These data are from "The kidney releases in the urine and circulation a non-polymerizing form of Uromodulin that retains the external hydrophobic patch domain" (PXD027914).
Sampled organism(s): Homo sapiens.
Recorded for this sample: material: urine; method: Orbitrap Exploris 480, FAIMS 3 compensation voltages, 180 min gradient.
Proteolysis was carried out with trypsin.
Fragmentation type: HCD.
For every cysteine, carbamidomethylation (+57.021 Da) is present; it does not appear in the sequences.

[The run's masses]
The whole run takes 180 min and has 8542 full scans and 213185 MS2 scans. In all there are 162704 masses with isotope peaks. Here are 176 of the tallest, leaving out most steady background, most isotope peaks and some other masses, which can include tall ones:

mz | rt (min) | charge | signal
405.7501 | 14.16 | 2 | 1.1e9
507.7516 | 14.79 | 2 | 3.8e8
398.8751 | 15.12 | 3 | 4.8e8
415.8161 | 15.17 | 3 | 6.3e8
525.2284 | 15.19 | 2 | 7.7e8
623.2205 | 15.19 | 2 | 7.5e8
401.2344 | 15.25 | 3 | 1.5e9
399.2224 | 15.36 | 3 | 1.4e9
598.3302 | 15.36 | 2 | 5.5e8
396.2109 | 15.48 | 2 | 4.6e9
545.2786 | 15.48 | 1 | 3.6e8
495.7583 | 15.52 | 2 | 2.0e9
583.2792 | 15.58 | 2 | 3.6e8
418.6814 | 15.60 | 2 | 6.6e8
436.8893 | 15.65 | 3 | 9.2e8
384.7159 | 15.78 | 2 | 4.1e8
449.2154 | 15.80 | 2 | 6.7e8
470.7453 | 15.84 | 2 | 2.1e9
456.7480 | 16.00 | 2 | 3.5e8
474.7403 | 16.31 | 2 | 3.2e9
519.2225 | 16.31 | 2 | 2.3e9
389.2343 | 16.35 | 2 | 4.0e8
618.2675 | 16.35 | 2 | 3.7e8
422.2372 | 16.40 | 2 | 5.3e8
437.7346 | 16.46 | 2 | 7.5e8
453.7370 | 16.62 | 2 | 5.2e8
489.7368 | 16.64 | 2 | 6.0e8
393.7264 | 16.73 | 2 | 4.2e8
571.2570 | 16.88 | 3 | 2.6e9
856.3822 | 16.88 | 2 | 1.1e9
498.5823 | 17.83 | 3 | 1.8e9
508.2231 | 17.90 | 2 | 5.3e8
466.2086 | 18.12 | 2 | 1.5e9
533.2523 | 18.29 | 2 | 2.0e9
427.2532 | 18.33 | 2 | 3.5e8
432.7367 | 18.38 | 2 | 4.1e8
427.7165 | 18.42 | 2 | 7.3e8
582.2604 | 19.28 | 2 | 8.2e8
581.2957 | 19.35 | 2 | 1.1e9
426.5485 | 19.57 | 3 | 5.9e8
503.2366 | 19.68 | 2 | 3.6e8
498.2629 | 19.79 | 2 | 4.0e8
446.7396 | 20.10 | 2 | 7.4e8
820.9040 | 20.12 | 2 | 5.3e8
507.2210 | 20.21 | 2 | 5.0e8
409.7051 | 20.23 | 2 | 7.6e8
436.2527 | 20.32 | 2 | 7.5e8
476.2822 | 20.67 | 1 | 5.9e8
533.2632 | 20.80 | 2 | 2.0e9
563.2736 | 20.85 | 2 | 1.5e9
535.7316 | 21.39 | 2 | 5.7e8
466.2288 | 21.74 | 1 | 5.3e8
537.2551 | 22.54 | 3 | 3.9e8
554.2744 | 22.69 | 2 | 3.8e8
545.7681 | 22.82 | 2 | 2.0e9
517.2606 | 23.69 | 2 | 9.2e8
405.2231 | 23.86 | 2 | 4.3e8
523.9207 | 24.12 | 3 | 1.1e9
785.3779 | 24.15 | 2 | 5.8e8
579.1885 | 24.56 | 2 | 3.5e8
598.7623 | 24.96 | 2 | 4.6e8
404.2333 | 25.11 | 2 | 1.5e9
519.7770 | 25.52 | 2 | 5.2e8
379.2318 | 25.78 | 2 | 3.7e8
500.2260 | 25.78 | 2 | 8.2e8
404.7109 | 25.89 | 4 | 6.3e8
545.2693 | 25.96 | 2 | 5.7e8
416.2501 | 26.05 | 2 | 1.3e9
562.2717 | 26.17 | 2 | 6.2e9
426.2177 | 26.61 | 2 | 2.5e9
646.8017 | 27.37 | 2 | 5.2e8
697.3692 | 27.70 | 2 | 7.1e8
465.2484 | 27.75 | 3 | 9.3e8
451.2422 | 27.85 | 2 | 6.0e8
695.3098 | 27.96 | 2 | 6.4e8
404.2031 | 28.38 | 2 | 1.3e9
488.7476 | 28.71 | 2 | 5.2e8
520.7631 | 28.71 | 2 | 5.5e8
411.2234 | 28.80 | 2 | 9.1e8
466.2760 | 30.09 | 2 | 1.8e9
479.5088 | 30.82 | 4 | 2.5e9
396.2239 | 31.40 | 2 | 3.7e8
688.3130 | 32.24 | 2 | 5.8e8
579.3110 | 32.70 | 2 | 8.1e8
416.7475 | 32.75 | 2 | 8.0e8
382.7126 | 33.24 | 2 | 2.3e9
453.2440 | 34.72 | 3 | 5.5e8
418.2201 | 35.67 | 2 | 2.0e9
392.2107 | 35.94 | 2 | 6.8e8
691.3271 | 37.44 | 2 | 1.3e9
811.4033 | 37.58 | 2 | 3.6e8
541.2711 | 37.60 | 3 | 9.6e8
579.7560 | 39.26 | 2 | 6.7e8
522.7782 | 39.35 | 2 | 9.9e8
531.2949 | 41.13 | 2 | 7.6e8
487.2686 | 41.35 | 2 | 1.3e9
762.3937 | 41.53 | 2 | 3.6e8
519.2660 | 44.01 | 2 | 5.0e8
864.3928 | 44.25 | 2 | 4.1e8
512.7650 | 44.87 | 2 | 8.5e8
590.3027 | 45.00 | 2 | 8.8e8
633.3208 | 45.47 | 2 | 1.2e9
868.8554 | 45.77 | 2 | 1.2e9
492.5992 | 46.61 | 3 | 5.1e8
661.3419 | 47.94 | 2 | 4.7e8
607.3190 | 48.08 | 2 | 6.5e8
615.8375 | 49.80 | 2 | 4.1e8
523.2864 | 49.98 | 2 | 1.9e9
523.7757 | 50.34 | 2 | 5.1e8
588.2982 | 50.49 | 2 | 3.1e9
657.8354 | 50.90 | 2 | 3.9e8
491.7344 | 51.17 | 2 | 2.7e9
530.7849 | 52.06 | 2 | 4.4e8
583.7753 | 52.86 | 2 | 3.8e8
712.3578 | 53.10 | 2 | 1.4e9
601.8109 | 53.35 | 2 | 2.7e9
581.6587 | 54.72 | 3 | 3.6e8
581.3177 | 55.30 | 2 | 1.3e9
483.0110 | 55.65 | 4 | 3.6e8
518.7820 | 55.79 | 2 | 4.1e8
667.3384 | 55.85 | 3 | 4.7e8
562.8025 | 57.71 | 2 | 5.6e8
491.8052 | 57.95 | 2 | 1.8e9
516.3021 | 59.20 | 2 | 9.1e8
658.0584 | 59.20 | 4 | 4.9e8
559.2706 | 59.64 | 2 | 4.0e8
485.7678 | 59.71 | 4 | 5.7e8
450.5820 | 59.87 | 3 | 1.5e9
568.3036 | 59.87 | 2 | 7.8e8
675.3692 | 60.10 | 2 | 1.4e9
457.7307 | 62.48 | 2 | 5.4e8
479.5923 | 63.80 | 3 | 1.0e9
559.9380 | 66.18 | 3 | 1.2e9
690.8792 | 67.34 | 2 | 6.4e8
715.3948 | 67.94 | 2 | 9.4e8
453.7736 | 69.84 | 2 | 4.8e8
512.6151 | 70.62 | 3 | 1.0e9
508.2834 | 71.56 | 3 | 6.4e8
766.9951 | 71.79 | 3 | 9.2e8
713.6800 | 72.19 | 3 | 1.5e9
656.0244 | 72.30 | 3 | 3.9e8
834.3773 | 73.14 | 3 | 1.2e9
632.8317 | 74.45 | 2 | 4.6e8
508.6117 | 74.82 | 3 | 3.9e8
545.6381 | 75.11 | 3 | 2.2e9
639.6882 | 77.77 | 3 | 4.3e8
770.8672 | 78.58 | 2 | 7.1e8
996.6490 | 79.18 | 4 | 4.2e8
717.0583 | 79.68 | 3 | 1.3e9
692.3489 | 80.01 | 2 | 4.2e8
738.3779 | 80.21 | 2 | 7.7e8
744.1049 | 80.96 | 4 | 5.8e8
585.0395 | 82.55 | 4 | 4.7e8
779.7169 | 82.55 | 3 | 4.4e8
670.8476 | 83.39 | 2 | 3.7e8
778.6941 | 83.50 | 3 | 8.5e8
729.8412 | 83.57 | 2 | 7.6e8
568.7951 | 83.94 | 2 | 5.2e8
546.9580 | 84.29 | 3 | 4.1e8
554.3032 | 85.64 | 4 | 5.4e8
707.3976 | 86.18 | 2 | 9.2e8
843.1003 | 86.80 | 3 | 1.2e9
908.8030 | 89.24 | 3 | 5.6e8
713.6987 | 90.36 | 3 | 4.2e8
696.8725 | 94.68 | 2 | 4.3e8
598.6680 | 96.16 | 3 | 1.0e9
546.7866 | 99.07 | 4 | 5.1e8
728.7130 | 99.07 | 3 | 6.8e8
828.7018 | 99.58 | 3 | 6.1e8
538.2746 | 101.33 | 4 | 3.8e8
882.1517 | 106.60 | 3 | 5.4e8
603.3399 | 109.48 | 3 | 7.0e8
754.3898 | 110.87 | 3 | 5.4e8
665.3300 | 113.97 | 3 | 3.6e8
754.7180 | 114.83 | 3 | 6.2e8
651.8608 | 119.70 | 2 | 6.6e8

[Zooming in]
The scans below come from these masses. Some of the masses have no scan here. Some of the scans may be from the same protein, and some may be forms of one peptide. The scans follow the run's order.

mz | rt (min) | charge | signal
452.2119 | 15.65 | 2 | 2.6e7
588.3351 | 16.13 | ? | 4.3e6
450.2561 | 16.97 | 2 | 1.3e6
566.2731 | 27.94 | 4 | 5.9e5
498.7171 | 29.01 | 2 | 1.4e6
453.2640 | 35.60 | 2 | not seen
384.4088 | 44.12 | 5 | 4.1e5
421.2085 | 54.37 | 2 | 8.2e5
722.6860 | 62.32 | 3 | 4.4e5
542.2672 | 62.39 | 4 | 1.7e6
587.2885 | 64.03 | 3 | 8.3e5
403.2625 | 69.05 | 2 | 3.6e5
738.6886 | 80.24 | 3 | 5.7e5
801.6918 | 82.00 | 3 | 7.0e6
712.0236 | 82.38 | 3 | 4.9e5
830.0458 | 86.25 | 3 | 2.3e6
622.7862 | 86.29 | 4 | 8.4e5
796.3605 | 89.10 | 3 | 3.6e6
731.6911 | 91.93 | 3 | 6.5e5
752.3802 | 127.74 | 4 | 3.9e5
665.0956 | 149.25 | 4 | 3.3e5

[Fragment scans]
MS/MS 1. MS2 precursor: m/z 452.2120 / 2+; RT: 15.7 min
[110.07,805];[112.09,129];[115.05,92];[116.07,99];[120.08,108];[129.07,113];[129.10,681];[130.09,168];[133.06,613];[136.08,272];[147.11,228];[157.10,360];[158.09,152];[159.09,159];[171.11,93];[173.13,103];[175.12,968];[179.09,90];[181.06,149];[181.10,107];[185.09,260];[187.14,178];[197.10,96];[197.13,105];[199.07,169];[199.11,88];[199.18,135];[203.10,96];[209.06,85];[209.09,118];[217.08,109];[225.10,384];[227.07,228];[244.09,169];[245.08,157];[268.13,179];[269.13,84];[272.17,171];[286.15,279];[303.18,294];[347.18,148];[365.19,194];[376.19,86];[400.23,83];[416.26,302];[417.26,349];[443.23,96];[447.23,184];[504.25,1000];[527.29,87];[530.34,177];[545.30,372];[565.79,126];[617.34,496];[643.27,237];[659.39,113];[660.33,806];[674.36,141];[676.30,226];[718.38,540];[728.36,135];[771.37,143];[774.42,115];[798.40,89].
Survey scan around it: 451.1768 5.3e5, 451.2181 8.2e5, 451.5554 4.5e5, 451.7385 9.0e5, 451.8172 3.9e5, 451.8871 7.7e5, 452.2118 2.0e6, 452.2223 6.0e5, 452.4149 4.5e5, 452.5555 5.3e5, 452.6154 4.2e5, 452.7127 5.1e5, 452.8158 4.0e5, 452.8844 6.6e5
Peak annotations: [(175.12, "y1 +R"), (303.18, "y2 +Q"), (416.26, "y3 +I"), (545.30, "y4 +E"), (660.33, "y5 +D"), (244.09, "b2 +DQ"), (158.09, "y1-NH3"), (286.15, "y2-NH3"), (527.29, "y4-H2O"), (771.37, "y6-NH3"), (227.07, "b2-NH3"), (112.09, "immonium R-NH3")]
Peptide: DQDEIQR
Confidence in the match: 0.99
Source protein: Lysosomal protective protein (CTSA, P10619)

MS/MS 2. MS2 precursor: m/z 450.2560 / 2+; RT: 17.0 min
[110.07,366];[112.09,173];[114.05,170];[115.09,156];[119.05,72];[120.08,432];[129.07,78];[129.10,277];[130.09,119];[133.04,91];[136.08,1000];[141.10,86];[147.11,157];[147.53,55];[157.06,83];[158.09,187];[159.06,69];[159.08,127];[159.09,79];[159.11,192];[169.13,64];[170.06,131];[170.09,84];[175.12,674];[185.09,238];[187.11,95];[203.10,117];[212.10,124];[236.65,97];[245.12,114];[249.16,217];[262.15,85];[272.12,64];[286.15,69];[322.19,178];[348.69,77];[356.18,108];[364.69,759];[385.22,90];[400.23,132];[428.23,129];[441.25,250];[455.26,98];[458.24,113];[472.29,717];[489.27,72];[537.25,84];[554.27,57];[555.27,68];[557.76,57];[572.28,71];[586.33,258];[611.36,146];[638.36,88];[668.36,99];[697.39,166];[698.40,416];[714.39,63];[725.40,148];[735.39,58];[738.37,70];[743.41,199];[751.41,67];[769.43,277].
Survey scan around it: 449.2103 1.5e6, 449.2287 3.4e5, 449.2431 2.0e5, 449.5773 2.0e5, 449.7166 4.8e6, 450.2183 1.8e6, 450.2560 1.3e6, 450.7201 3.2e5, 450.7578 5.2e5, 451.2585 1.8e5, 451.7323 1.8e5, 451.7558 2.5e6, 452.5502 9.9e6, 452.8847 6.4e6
Peak annotations: [(175.12, "y1 +R"), (262.15, "y2 +S"), (472.29, "y4 +PL"), (236.65, "y4^2"), (114.05, "b1 +(ac)-A"), (185.09, "b2 +A"), (272.12, "b3 +S"), (428.23, "b4 +R"), (638.36, "b6 +PL"), (725.40, "b7 +S"), (158.09, "y1-NH3"), (245.12, "y2-NH3"), (455.26, "y4-NH3"), (611.36, "y5-NH3"), (698.40, "y6-NH3"), (769.43, "y7-NH3"), (385.22, "y7-NH3^2"), (400.23, "a4"), (441.25, "parent-H2O^2"), (112.09, "immonium R-NH3")]
Peptide: (ac)-AASRPLSR
Confidence in the match: 0.85
Source protein: Oxaloacetate tautomerase FAHD1, mitochondrial (FAHD1, Q6P587)

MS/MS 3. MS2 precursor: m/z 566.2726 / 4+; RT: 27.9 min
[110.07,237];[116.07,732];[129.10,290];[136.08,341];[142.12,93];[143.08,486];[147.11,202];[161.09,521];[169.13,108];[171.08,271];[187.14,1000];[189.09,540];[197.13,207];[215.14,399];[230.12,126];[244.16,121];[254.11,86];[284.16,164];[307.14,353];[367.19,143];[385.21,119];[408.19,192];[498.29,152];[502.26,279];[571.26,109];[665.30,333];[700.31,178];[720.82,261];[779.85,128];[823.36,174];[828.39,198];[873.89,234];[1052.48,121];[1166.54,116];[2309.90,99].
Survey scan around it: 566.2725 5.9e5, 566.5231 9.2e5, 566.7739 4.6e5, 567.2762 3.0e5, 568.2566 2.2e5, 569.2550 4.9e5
Peak annotations: [(147.11, "y1 +K"), (307.14, "y2 +C"), (408.19, "y3 +T"), (571.26, "y4 +Y"), (700.31, "y5 +E"), (828.39, "y6 +K"), (1052.48, "y8 +SH"), (1166.54, "y9 +N"), (665.30, "y10^2 +Y"), (779.85, "y12^2 +TQ"), (823.36, "y13^2 +S"), (873.89, "y14^2 +T"), (189.09, "b2 +ST"), (129.10, "y1-H2O"), (720.82, "y11-NH3^2"), (171.08, "b2-H2O"), (284.16, "b3-H2O"), (385.21, "b4-H2O"), (498.29, "b5-H2O"), (161.09, "a2"), (187.14, "internal TL-CO"), (197.13, "internal TL-H2O"), (215.14, "internal TL"), (230.12, "internal TQ"), (110.07, "immonium H"), (136.08, "immonium Y")]
Peptide: STLTLTSTQYNSHKEYTCK
Confidence in the match: 0.99

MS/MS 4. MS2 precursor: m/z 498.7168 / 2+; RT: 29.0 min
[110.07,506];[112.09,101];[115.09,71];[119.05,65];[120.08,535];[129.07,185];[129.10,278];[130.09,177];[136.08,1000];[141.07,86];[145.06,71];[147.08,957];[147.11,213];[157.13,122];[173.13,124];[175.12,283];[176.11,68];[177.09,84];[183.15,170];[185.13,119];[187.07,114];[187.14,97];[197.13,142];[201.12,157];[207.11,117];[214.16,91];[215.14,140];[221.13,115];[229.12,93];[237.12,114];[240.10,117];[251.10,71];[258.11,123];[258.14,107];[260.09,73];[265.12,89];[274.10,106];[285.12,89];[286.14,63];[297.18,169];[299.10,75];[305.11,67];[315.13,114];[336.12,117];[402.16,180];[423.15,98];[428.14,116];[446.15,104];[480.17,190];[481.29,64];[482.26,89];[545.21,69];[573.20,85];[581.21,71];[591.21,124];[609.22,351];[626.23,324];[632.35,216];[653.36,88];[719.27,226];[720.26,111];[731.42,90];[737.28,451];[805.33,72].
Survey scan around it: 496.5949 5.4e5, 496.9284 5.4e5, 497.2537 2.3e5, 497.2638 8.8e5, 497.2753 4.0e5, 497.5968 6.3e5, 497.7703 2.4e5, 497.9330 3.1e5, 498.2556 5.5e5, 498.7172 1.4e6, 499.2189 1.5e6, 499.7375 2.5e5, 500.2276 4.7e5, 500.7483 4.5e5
Peak annotations: [(147.08, "y2 +AG"), (336.12, "b3 +YGD"), (423.15, "b4 +S"), (480.17, "b5 +G"), (609.22, "b6 +E"), (737.28, "b7 +Q"), (129.07, "y2-H2O"), (591.21, "b6-H2O"), (719.27, "b7-H2O"), (720.26, "b7-NH3"), (260.09, "internal GDS"), (274.10, "internal SGE"), (315.13, "internal GEQ"), (402.16, "internal SGEQ"), (136.08, "immonium Y")]
Peptide: YGDSGEQIAG
Confidence in the match: 0.99
Source protein: Lysosomal protective protein (CTSA, P10619)

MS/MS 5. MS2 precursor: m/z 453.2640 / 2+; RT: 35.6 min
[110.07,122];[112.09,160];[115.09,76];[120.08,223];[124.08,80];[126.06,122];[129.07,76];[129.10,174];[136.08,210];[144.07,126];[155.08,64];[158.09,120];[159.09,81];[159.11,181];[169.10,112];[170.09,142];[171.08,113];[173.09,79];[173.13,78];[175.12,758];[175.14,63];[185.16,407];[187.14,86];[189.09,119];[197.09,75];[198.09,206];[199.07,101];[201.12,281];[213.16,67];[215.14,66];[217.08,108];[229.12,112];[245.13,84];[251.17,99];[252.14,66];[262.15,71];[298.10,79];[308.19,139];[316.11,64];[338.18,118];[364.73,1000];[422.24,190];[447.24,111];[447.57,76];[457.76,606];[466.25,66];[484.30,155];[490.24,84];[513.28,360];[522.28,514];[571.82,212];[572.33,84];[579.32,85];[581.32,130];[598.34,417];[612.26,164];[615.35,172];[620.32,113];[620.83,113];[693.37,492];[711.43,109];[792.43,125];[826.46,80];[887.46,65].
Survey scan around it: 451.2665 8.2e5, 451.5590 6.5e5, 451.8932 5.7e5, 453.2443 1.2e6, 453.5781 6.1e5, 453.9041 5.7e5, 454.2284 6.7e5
Peak annotations: [(175.12, "y1 +R"), (338.18, "y2 +Y"), (466.25, "y3 +Q"), (579.32, "y4 +L"), (693.37, "y5 +N"), (792.43, "y6 +V"), (213.16, "b2 +LV"), (158.09, "y1-NH3"), (185.16, "a2"), (112.09, "immonium R-NH3"), (136.08, "immonium Y")]
Peptide: LVNLQYR
Confidence in the match: 0.99
Source protein: Lysosomal protective protein (CTSA, P10619)

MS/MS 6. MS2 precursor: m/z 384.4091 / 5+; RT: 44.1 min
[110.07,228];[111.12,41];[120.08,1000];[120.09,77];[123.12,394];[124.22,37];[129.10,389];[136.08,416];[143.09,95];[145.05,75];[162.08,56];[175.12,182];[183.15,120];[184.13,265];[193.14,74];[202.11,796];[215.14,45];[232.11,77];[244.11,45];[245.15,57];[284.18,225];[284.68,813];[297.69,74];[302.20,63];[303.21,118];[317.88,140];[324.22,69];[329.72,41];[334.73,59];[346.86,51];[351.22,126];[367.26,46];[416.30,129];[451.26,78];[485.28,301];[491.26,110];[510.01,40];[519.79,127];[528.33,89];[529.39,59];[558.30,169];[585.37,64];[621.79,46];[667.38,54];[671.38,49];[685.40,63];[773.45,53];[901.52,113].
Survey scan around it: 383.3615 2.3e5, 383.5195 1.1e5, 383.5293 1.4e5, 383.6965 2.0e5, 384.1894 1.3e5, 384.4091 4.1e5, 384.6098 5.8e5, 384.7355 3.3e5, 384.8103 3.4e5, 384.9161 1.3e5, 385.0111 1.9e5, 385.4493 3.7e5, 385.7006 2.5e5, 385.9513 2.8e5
Peak annotations: [(175.12, "y1 +R"), (303.21, "y2 +K"), (416.30, "y3 +L"), (529.39, "y4 +L"), (329.72, "y5^2 +E"), (773.45, "y6 +D"), (901.52, "y8 +GA"), (451.26, "y8^2"), (519.79, "y9^2 +H"), (346.86, "y9^3"), (110.07, "immonium H"), (120.08, "immonium F"), (136.08, "immonium Y")]
Peptide: FYKELQAHGADELLKR
Confidence in the match: 0.99
Source protein: Actin-related protein 2/3 complex subunit 2 (ARPC2, O15144)

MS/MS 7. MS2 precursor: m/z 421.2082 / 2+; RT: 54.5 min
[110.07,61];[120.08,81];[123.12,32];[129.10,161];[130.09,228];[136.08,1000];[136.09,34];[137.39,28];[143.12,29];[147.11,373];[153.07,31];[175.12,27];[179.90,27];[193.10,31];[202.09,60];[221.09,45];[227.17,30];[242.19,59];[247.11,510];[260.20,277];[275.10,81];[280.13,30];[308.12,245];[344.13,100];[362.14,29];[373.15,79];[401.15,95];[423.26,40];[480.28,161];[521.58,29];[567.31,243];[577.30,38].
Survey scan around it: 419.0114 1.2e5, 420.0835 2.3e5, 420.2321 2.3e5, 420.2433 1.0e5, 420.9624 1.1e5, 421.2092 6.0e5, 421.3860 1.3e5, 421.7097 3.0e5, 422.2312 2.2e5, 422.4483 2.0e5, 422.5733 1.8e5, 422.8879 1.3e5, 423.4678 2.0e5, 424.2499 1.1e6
Peak annotations: [(147.11, "y1 +K"), (260.20, "y2 +L"), (423.26, "y3 +Y"), (480.28, "y4 +G"), (567.31, "y5 +S"), (275.10, "b2 +(pyro)-QY"), (362.14, "b3 +S"), (129.10, "y1-H2O"), (130.09, "y1-NH3"), (242.19, "y2-H2O"), (344.13, "b3-H2O"), (401.15, "b4-H2O"), (247.11, "a2"), (193.10, "internal GY-CO"), (221.09, "internal GY"), (308.12, "internal YSG"), (136.08, "immonium Y")]
Peptide: (pyro)-QYSGYLK
Confidence in the match: 0.98
Source protein: Lysosomal protective protein (CTSA, P10619)

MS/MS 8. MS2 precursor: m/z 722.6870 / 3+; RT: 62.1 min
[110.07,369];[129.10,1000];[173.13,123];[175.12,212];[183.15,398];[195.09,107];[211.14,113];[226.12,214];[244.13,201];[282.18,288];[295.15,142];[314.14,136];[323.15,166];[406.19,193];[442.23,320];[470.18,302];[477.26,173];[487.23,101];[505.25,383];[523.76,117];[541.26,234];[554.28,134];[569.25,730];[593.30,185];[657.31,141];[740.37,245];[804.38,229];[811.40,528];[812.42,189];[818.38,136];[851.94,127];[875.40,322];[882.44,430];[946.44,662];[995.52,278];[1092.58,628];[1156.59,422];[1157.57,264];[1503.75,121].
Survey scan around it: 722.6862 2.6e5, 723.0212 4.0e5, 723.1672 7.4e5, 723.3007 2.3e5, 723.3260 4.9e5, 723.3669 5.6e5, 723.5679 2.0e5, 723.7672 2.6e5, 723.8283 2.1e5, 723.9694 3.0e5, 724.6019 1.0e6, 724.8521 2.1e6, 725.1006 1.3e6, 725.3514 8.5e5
Peak annotations: [(175.12, "y1 +R"), (657.31, "y5"), (804.38, "y6 +F"), (875.40, "y7 +A"), (946.44, "y8 +A"), (1156.59, "y10 +PL"), (323.15, "b4"), (470.18, "b5 +M(ox)"), (569.25, "b6 +V"), (554.28, "b11^2"), (740.37, "y6-CH4SO"), (882.44, "y8-CH4SO"), (406.19, "b5-CH4SO"), (505.25, "b6-CH4SO"), (818.38, "b9-CH4SO"), (295.15, "a4"), (541.26, "a6"), (282.18, "internal PLA"), (314.14, "internal PTD"), (442.23, "internal PTDK"), (110.07, "immonium H")]
Peptide: GAGHM(ox)VPTDKPLAAFTM(ox)FSR
Confidence in the match: 0.99
Source protein: Lysosomal protective protein (CTSA, P10619)

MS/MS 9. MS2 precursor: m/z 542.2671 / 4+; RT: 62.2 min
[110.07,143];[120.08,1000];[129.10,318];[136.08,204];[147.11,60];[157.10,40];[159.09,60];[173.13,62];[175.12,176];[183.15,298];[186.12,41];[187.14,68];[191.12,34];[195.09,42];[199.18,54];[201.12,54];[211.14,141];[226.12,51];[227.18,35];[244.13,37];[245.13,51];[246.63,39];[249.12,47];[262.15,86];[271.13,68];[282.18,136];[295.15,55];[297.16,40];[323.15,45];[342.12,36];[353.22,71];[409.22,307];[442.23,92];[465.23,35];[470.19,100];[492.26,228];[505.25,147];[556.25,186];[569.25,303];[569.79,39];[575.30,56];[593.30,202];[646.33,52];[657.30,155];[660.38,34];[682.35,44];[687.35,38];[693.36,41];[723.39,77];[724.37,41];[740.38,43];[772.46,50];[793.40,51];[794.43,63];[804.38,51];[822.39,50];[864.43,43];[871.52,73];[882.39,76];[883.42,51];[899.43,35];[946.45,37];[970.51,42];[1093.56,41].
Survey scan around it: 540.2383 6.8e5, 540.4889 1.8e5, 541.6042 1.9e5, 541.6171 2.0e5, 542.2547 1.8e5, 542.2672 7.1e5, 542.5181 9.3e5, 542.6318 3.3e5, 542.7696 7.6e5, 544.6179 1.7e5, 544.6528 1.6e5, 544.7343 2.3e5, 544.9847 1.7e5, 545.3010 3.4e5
The same neutral mass as scan 8, in a different charge state and at about the same time. Recurring here: scan 8's b4, b5, b6, y1, y5, y6 and y8.
Peak annotations: [(175.12, "y1 +R"), (262.15, "y2 +S"), (409.22, "y3 +F"), (556.25, "y4 +M(ox)"), (657.30, "y5 +T"), (804.38, "y6 +F"), (946.45, "y8 +AA"), (323.15, "b4"), (470.19, "b5 +M(ox)"), (569.25, "b6 +V"), (882.39, "b9 +PTD"), (646.33, "b13^2"), (245.13, "y2-NH3"), (492.26, "y4-CH4SO"), (593.30, "y5-CH4SO"), (740.38, "y6-CH4SO"), (569.79, "y10-H2O^2"), (505.25, "b6-CH4SO"), (295.15, "a4"), (183.15, "internal PL-CO"), (195.09, "internal GH"), (211.14, "internal PL"), (244.13, "internal DK"), (249.12, "internal FT"), (282.18, "internal PLA"), (342.12, "internal GHM(ox)"), (353.22, "internal PLAA"), (442.23, "internal PTDK"), (110.07, "immonium H"), (120.08, "immonium F")]
Peptide: GAGHM(ox)VPTDKPLAAFTM(ox)FSR
Confidence in the match: 0.99
Source protein: Lysosomal protective protein (CTSA, P10619)

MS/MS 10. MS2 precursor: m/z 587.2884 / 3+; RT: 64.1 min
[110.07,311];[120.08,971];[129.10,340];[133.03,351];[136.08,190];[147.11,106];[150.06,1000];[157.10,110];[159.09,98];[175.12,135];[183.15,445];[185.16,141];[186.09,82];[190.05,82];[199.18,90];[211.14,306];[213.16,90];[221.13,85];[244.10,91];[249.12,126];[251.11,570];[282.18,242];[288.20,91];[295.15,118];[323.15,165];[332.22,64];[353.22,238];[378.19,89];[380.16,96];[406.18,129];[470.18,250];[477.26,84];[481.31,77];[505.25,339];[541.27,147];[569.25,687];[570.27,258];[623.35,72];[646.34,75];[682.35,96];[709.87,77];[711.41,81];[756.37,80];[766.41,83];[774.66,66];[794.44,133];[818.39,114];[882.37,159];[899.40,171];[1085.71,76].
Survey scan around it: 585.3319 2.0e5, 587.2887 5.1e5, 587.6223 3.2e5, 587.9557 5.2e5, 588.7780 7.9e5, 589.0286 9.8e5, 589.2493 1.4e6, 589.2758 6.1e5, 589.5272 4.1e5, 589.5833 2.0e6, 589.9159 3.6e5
Compared with scan 8, this peptide measures about 406.20 Da lighter. The peaks in common include scan 8's b4, b5 and b6. Shifted by that mass: scan 8's y5 to 251.11 (y2 here).
Peak annotations: [(150.06, "y1 +M"), (251.11, "y2 +T"), (186.09, "b3 +GAG"), (323.15, "b4 +H"), (470.18, "b5 +M(ox)"), (569.25, "b6 +V"), (882.37, "b9 +PTD"), (646.34, "b13^2"), (380.16, "y3-H2O"), (406.18, "b5-CH4SO"), (505.25, "b6-CH4SO"), (295.15, "a4"), (183.15, "internal PL-CO"), (211.14, "internal PL"), (221.13, "internal FT-CO"), (249.12, "internal FT"), (282.18, "internal PLA"), (353.22, "internal PLAA"), (110.07, "immonium H"), (120.08, "immonium F")]
Peptide: GAGHM(ox)VPTDKPLAAFTM
Confidence in the match: 0.99
Source protein: Lysosomal protective protein (CTSA, P10619)

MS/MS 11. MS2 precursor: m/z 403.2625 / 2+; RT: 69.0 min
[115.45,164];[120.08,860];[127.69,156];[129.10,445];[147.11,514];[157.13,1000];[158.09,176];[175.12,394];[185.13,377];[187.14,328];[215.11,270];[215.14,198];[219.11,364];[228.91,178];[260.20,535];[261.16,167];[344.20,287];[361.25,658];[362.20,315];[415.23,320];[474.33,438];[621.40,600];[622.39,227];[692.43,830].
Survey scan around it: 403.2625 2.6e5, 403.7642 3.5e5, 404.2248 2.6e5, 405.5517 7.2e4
Peak annotations: [(147.11, "y1 +K"), (260.20, "y2 +I"), (361.25, "y3 +T"), (474.33, "y4 +L"), (621.40, "y5 +F"), (692.43, "y6 +A"), (185.13, "b2 +IA"), (129.10, "y1-H2O"), (157.13, "a2"), (187.14, "internal LT-CO"), (215.14, "internal LT"), (219.11, "internal AF"), (120.08, "immonium F")]
Peptide: IAFLTIK
Confidence in the match: 0.99
Source protein: Lysosomal protective protein (CTSA, P10619)

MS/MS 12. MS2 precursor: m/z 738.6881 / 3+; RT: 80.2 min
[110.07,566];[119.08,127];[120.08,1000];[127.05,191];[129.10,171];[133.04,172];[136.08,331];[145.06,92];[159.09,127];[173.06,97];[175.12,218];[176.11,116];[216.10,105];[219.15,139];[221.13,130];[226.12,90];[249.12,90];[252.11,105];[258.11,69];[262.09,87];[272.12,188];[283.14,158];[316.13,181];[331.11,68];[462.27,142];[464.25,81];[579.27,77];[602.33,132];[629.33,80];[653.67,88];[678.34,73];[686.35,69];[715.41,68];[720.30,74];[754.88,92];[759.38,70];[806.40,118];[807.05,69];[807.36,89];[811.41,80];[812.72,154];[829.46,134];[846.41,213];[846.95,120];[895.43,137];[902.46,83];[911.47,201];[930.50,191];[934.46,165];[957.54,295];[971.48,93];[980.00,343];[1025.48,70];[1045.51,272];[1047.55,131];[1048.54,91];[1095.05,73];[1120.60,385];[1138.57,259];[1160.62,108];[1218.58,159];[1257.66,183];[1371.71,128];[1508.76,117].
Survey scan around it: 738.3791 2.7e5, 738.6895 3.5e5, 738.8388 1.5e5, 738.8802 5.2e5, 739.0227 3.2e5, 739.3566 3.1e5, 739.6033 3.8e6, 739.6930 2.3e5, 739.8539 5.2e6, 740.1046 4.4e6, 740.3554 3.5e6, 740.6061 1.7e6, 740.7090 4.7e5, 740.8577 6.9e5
Peak annotations: [(175.12, "y1 +R"), (602.33, "y5"), (715.41, "y6 +L"), (829.46, "y7 +N"), (930.50, "y8 +T"), (1025.48, "b8"), (283.14, "a2"), (120.08, "immonium F"), (133.04, "immonium C(cam)"), (136.08, "immonium Y")]
Peptide: FYDNKDLECVTNLQEVAR
Confidence in the match: 0.90
Source protein: Lysosomal protective protein (CTSA, P10619)

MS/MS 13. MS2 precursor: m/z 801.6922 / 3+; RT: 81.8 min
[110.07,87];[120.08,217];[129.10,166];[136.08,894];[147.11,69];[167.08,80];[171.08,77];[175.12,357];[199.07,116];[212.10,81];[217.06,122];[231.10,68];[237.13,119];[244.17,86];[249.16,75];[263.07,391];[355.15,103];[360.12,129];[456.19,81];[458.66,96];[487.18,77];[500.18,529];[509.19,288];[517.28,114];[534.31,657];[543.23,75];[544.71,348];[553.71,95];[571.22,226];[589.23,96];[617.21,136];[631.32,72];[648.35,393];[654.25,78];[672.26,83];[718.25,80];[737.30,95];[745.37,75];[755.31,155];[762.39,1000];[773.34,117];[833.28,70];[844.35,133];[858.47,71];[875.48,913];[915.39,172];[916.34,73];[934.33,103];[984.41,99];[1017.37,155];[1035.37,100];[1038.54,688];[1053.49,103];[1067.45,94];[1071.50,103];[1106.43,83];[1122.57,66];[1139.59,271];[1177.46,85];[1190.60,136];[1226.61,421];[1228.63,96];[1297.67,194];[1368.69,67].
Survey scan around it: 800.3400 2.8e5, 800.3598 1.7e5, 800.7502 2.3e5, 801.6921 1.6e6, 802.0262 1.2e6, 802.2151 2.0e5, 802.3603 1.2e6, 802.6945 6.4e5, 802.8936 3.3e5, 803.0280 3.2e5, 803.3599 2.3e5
Peak annotations: [(175.12, "y1 +R"), (534.31, "y4 +PYV"), (648.35, "y5 +N"), (762.39, "y6 +N"), (875.48, "y7 +L"), (1038.54, "y8 +Y"), (1139.59, "y9 +T"), (1226.61, "y10 +S"), (1297.67, "y11 +A"), (1368.69, "y12 +A"), (263.07, "b2 +M(ox)D"), (360.12, "b3 +P"), (617.21, "b5 +PC"), (718.25, "b6 +T"), (833.28, "b7 +N(deam)"), (934.33, "b8 +T"), (1035.37, "b9 +T"), (1106.43, "b10 +A"), (1177.46, "b11 +A"), (517.28, "y4-NH3"), (631.32, "y5-NH3"), (745.37, "y6-NH3"), (1122.57, "y9-NH3"), (199.07, "b2-CH4SO"), (654.25, "b6-CH4SO"), (1017.37, "b9-H2O"), (212.10, "internal NP"), (355.15, "internal PPC"), (456.19, "internal PPCT"), (571.22, "internal PPCTN(deam)"), (136.08, "immonium Y")]
Peptide: M(ox)DPPCTN(deam)TTAASTYLNNPYVR
Confidence in the match: 0.98
Source protein: Lysosomal protective protein (CTSA, P10619)

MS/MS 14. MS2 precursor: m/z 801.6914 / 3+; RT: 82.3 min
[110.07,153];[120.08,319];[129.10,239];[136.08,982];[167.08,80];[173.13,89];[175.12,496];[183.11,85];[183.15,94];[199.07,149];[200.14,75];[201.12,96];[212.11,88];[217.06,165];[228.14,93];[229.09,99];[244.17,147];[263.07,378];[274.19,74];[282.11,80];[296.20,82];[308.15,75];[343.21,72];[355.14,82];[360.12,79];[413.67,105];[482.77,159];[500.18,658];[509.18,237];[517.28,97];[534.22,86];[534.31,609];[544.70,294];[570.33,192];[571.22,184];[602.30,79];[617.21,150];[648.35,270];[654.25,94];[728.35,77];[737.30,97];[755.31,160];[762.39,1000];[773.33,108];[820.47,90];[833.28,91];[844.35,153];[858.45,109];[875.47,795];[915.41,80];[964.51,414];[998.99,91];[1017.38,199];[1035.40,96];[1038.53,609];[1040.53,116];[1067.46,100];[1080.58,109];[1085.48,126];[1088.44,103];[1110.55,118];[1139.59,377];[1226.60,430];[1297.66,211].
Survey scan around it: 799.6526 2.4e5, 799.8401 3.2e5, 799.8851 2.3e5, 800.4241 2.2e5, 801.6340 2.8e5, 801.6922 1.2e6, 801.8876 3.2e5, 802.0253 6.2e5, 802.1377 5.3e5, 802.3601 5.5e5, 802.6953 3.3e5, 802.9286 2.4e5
The same precursor as scan 13. Shared peaks include scan 13's y4, y5, y6, y7, y8, y9, y10 and y11.
Peak annotations: [(175.12, "y1 +R"), (274.19, "y2 +V"), (534.31, "y4 +PY"), (648.35, "y5 +N"), (762.39, "y6 +N"), (875.47, "y7 +L"), (1038.53, "y8 +Y"), (1139.59, "y9 +T"), (1226.60, "y10 +S"), (1297.66, "y11 +A"), (263.07, "b2 +M(ox)D"), (360.12, "b3 +P"), (617.21, "b5 +PC"), (833.28, "b7 +TN(deam)"), (517.28, "y4-NH3"), (858.45, "y7-NH3"), (199.07, "b2-CH4SO"), (1017.38, "b9-H2O"), (228.14, "internal LN"), (229.09, "internal NN"), (571.22, "internal PPCTN(deam)"), (136.08, "immonium Y")]
Peptide: M(ox)DPPCTN(deam)TTAASTYLNNPYVR
Confidence in the match: 0.90
Source protein: Lysosomal protective protein (CTSA, P10619)

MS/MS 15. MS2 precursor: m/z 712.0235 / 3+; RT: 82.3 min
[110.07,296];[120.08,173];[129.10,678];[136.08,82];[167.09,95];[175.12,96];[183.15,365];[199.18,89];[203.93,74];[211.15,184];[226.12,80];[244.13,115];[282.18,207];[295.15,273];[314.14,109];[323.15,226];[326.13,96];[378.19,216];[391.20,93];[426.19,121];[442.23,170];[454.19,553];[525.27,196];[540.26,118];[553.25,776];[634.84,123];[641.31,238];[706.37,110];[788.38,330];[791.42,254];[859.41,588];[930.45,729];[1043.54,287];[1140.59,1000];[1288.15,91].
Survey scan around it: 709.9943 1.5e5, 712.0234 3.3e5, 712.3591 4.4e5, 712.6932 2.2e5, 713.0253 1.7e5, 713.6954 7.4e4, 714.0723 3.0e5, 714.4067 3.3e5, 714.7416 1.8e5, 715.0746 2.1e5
Peak annotations: [(175.12, "y1 +R"), (540.26, "y4 +MFS"), (641.31, "y5 +T"), (788.38, "y6 +F"), (859.41, "y7 +A"), (930.45, "y8 +A"), (1043.54, "y9 +L"), (1140.59, "y10 +P"), (634.84, "y11^2 +K"), (791.42, "y14^2 +PTD"), (323.15, "b4"), (454.19, "b5 +M"), (553.25, "b6 +V"), (391.20, "y3-H2O"), (295.15, "a4"), (426.19, "a5"), (183.15, "internal PL-CO"), (211.15, "internal PL"), (244.13, "internal DK"), (282.18, "internal PLA"), (314.14, "internal PTD"), (326.13, "internal GHM"), (442.23, "internal PTDK"), (110.07, "immonium H"), (120.08, "immonium F")]
Peptide: GAGHMVPTDKPLAAFTMFSR
Confidence in the match: 0.99
Source protein: Lysosomal protective protein (CTSA, P10619)

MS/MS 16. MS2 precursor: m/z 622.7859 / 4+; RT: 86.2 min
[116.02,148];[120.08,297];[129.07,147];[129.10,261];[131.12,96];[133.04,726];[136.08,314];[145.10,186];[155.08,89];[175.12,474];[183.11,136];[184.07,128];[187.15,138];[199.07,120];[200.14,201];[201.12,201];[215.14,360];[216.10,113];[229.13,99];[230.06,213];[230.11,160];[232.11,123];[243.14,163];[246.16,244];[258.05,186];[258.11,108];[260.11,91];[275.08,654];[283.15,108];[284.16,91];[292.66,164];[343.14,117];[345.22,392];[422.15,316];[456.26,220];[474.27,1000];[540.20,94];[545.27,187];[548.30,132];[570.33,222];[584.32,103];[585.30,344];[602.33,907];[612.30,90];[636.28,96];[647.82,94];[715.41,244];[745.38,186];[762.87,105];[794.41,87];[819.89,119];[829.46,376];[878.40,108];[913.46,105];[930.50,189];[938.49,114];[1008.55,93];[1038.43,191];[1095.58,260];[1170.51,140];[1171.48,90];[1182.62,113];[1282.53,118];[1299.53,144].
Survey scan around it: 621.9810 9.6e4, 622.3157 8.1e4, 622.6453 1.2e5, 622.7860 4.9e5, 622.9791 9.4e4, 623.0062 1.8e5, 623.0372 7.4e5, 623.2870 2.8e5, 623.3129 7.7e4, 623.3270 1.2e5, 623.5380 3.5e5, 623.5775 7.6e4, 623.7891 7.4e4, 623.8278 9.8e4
Compared with scan 12, this peptide measures about 274.07 Da heavier. Recurring here: scan 12's y1, y5, y6, y7 and y8. Moved by the same mass: that scan's b8 to 1299.53 (b10 here).
Peak annotations: [(175.12, "y1 +R"), (246.16, "y2 +A"), (345.22, "y3 +V"), (474.27, "y4 +E"), (602.33, "y5 +Q"), (715.41, "y6 +L"), (829.46, "y7 +N"), (930.50, "y8 +T"), (275.08, "b2 +CN"), (422.15, "b3 +F"), (1170.51, "b9"), (1299.53, "b10 +E"), (229.13, "y2-NH3"), (456.26, "y4-H2O"), (584.32, "y5-H2O"), (585.30, "y5-NH3"), (292.66, "y5-H2O^2"), (913.46, "y8-NH3"), (258.05, "b2-NH3"), (133.04, "a1"), (183.11, "internal VT-H2O"), (201.12, "internal VT"), (215.14, "internal LE-CO"), (216.10, "internal TN"), (230.11, "internal QE-CO"), (232.11, "internal CV-CO"), (243.14, "internal LE"), (258.11, "internal QE"), (260.11, "internal CV"), (120.08, "immonium F"), (136.08, "immonium Y")]
Peptide: CNFYDNKDLECVTNLQEVAR
Confidence in the match: 0.99
Source protein: Lysosomal protective protein (CTSA, P10619)

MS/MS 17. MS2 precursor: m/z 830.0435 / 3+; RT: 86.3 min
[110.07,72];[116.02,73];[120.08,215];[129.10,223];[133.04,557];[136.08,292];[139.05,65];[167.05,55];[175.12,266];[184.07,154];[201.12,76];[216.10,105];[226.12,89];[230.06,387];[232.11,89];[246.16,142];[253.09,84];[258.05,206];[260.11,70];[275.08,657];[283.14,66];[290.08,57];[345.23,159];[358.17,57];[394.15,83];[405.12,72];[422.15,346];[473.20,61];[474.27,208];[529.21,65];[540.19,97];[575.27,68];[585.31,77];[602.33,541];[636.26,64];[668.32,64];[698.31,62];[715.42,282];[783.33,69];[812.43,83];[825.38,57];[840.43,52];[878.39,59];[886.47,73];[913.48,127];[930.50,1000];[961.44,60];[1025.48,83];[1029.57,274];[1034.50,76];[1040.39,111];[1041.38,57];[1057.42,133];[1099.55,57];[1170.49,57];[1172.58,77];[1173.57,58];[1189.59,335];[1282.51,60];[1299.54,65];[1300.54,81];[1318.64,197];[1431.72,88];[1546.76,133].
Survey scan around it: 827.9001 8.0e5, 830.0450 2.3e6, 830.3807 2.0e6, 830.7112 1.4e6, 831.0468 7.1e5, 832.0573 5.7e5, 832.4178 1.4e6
Same neutral mass as scan 16, at another charge and at about the same time. Recurring here: scan 16's b10, y1, y2, y3, y4, y5, y6 and y8.
Peak annotations: [(175.12, "y1 +R"), (246.16, "y2 +A"), (345.23, "y3 +V"), (474.27, "y4 +E"), (602.33, "y5 +Q"), (715.42, "y6 +L"), (930.50, "y8 +TN"), (1029.57, "y9 +V"), (1189.59, "y10 +C"), (1318.64, "y11 +E"), (1431.72, "y12 +L"), (1546.76, "y13 +D"), (275.08, "b2 +CN"), (422.15, "b3 +F"), (1057.42, "b8"), (529.21, "b8^2"), (1170.49, "b9 +L"), (1299.54, "b10 +E"), (585.31, "y5-NH3"), (812.43, "y7-NH3"), (913.48, "y8-NH3"), (1172.58, "y10-NH3"), (1025.48, "y17-NH3^2"), (258.05, "b2-NH3"), (405.12, "b3-NH3"), (1040.39, "b8-NH3"), (1282.51, "b10-NH3"), (133.04, "a1"), (394.15, "a3"), (201.12, "internal VT"), (216.10, "internal TN"), (232.11, "internal CV-CO"), (260.11, "internal CV"), (290.08, "internal EC"), (473.20, "internal DNKD"), (120.08, "immonium F"), (136.08, "immonium Y"), (1300.54, "b10 13C")]
Peptide: CNFYDNKDLECVTNLQEVAR
Confidence in the match: 0.99
Source protein: Lysosomal protective protein (CTSA, P10619)

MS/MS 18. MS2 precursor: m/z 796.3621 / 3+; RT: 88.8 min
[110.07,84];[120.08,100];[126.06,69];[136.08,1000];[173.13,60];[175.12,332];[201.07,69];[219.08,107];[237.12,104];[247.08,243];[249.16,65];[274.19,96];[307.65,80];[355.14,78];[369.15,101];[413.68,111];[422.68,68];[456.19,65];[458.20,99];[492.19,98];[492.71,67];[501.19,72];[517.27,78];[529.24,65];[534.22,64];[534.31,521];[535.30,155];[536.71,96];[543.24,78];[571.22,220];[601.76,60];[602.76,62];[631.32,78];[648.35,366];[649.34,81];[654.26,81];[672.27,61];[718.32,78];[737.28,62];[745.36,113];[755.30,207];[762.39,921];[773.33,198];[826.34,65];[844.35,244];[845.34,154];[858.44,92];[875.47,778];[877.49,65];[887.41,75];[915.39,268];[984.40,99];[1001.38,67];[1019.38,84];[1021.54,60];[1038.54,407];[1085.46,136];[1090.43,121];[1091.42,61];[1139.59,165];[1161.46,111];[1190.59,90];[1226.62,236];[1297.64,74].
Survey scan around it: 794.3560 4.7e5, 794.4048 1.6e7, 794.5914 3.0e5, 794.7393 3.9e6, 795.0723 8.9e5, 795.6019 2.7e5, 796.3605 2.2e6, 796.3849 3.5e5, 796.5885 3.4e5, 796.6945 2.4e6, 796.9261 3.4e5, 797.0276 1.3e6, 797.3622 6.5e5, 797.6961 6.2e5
Against scan 14, the neutral mass is about 15.99 Da lighter. The peaks in common include scan 14's y4, y5, y6, y7, y8, y9, y10 and y11. Shifted by that mass: that scan's b2 to 247.08.
Peak annotations: [(175.12, "y1 +R"), (274.19, "y2 +V"), (534.31, "y4 +PY"), (648.35, "y5 +N"), (762.39, "y6 +N"), (875.47, "y7 +L"), (1038.54, "y8 +Y"), (1139.59, "y9 +T"), (1226.62, "y10 +S"), (1297.64, "y11 +A"), (247.08, "b2 +MD"), (1019.38, "b9"), (1090.43, "b10 +A"), (1161.46, "b11 +A"), (517.27, "y4-NH3"), (631.32, "y5-NH3"), (745.36, "y6-NH3"), (858.44, "y7-NH3"), (1001.38, "b9-H2O"), (219.08, "a2"), (355.14, "internal PPC"), (456.19, "internal PPCT"), (571.22, "internal PPCTN(deam)"), (672.27, "internal PPCTN(deam)T"), (136.08, "immonium Y")]
Peptide: MDPPCTN(deam)TTAASTYLNNPYVR
Confidence in the match: 0.90
Source protein: Lysosomal protective protein (CTSA, P10619)

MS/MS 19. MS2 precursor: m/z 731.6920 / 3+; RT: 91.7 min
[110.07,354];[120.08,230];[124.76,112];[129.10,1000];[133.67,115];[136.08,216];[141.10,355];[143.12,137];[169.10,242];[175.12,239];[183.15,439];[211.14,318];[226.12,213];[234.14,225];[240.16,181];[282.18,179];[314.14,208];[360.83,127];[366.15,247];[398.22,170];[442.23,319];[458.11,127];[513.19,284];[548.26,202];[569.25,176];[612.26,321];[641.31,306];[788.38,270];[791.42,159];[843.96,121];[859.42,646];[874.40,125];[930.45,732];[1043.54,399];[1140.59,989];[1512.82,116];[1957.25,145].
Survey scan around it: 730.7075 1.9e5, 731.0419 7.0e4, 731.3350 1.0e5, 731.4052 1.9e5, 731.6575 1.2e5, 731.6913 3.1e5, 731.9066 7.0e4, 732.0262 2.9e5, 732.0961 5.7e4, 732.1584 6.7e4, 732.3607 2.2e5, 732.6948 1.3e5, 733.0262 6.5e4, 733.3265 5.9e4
Compared with scan 15, this peptide measures about 59.01 Da heavier. Shared peaks include scan 15's y1, y5, y6, y7, y8, y9, y10 and y14^2. Shifted by that mass: that scan's b5 to 513.19, b6 to 612.26.
Peak annotations: [(175.12, "y1 +R"), (641.31, "y5"), (788.38, "y6 +F"), (859.42, "y7 +A"), (930.45, "y8 +A"), (1043.54, "y9 +L"), (1140.59, "y10 +P"), (791.42, "y14^2"), (366.15, "b4"), (513.19, "b5 +M(ox)"), (612.26, "b6 +V"), (548.26, "b6-CH4SO"), (183.15, "internal PL-CO"), (211.14, "internal PL"), (282.18, "internal PLA"), (314.14, "internal PTD"), (442.23, "internal PTDK"), (110.07, "immonium H"), (120.08, "immonium F")]
Peptide: (carb)-GAGHM(ox)VPTDKPLAAFTMFSR
Confidence in the match: 0.85
Source protein: Lysosomal protective protein (CTSA, P10619)

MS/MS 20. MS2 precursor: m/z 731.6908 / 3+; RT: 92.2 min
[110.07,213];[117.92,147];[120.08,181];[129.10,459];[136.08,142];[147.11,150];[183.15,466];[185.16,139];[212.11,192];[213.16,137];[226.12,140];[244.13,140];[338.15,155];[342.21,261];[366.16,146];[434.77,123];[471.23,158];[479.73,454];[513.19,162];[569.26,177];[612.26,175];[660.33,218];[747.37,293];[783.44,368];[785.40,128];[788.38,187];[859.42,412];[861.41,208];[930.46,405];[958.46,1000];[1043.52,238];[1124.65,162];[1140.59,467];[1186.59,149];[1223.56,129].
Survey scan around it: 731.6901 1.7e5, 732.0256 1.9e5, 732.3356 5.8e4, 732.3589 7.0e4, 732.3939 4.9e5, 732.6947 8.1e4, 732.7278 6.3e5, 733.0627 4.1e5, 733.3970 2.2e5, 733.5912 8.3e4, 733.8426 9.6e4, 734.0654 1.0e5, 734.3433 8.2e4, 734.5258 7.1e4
Peak annotations: [(788.38, "y6"), (859.42, "y7 +A"), (930.46, "y8 +A"), (1043.52, "y9 +L"), (1140.59, "y10 +P"), (366.16, "b4"), (513.19, "b5 +M(ox)"), (612.26, "b6 +V"), (110.07, "immonium H"), (120.08, "immonium F")]
Peptide: (carb)-GAGHM(ox)VPTDKPLAAFTMFSR
Confidence in the match: 0.35
Source protein: Lysosomal protective protein (CTSA, P10619), if the peptide is right

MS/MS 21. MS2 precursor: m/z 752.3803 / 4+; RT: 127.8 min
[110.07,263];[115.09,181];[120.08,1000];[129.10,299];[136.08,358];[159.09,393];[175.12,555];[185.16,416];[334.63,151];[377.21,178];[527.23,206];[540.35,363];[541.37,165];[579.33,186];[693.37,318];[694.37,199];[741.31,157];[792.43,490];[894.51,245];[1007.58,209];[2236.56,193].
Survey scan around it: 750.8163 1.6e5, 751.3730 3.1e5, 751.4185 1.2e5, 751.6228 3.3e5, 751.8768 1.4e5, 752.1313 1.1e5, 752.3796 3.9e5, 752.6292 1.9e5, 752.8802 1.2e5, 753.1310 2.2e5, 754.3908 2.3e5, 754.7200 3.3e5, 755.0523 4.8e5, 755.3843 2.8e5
Relative to scan 5, this peptide measures about 2100.98 Da heavier. Shared peaks include scan 5's y1, y4, y5 and y6.
Peak annotations: [(175.12, "y1 +R"), (579.33, "y4 +LQY"), (693.37, "y5 +N"), (792.43, "y6 +V"), (540.35, "b5"), (894.51, "b8 +PEQ"), (1007.58, "b9 +L"), (527.23, "internal PQWD"), (120.08, "immonium F"), (136.08, "immonium Y"), (159.09, "immonium W")]
Peptide: KALNIPEQLPQWDM(ox)CNFLVNLQYR
Confidence in the match: 0.90
Source protein: Lysosomal protective protein (CTSA, P10619)

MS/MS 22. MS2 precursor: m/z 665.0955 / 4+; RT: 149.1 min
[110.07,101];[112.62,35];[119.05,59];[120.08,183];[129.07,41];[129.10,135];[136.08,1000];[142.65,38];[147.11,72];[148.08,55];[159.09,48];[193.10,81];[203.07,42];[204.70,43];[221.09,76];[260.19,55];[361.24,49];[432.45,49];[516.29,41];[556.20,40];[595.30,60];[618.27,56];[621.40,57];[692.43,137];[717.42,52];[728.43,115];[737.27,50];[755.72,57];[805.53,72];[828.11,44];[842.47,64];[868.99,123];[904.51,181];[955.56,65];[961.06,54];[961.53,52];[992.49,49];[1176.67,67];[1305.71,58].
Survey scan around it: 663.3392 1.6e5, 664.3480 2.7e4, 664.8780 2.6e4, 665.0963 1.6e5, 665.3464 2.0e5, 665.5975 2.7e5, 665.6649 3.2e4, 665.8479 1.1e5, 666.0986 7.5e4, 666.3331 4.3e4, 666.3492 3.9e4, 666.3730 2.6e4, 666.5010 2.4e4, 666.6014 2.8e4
Compared with scan 11, the neutral mass is about 1851.84 Da heavier. The peaks in common include scan 11's y1, y2, y3, y5 and y6.
Peak annotations: [(147.11, "y1 +K"), (260.19, "y2 +I"), (361.24, "y3 +T"), (621.40, "y5 +FL"), (692.43, "y6 +A"), (805.53, "y7 +I"), (1176.67, "y10 +FSH"), (1305.71, "y11 +E"), (717.42, "y12^2 +K"), (868.99, "y15^2 +GFV"), (904.51, "y16^2 +A"), (961.06, "y17^2 +I"), (221.09, "b2 +YG"), (737.27, "b7"), (129.10, "y1-H2O"), (193.10, "a2"), (129.07, "internal AG"), (203.07, "internal DS"), (110.07, "immonium H"), (120.08, "immonium F"), (136.08, "immonium Y")]
Peptide: YGDSGEQIAGFVKEFSHIAFLTIK
Confidence in the match: 0.99
Source protein: Lysosomal protective protein (CTSA, P10619)

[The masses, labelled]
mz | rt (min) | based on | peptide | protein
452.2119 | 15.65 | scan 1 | DQDEIQR | CTSA
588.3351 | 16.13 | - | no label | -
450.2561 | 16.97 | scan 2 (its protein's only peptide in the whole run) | (ac)-AASRPLSR | FAHD1 (rests on one peptide)
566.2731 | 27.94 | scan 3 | STLTLTSTQYNSHKEYTCK | -
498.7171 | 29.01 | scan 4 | YGDSGEQIAG | CTSA
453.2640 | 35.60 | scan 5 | LVNLQYR | CTSA
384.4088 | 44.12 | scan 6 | FYKELQAHGADELLKR | ARPC2
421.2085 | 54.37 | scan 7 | (pyro)-QYSGYLK | CTSA
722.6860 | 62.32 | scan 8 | GAGHM(ox)VPTDKPLAAFTM(ox)FSR | CTSA
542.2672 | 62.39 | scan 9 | GAGHM(ox)VPTDKPLAAFTM(ox)FSR | CTSA
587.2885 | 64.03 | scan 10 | GAGHM(ox)VPTDKPLAAFTM | CTSA
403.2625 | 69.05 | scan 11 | IAFLTIK | CTSA
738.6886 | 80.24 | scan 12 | FYDNKDLECVTNLQEVAR | CTSA
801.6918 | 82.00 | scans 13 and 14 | M(ox)DPPCTN(deam)TTAASTYLNNPYVR | CTSA
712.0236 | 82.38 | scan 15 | GAGHMVPTDKPLAAFTMFSR | CTSA
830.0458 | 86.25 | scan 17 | CNFYDNKDLECVTNLQEVAR | CTSA
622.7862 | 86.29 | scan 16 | CNFYDNKDLECVTNLQEVAR | CTSA
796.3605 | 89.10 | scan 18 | MDPPCTN(deam)TTAASTYLNNPYVR | CTSA
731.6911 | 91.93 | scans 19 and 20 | (carb)-GAGHM(ox)VPTDKPLAAFTMFSR | CTSA
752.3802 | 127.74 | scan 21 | KALNIPEQLPQWDM(ox)CNFLVNLQYR | CTSA
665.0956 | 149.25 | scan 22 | YGDSGEQIAGFVKEFSHIAFLTIK | CTSA

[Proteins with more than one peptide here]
- Scans 1, 4, 5, 7, 8, 9, 10, 11, 12, 13, 14, 15, 16, 17, 18, 19, 21 and 22: 12 peptides of Lysosomal protective protein (CTSA, P10619). These scans cover residues 31-37, 49-55, 246-265, 327-371 and 430-473 of its 480 residues. Scan 20 may belong here too.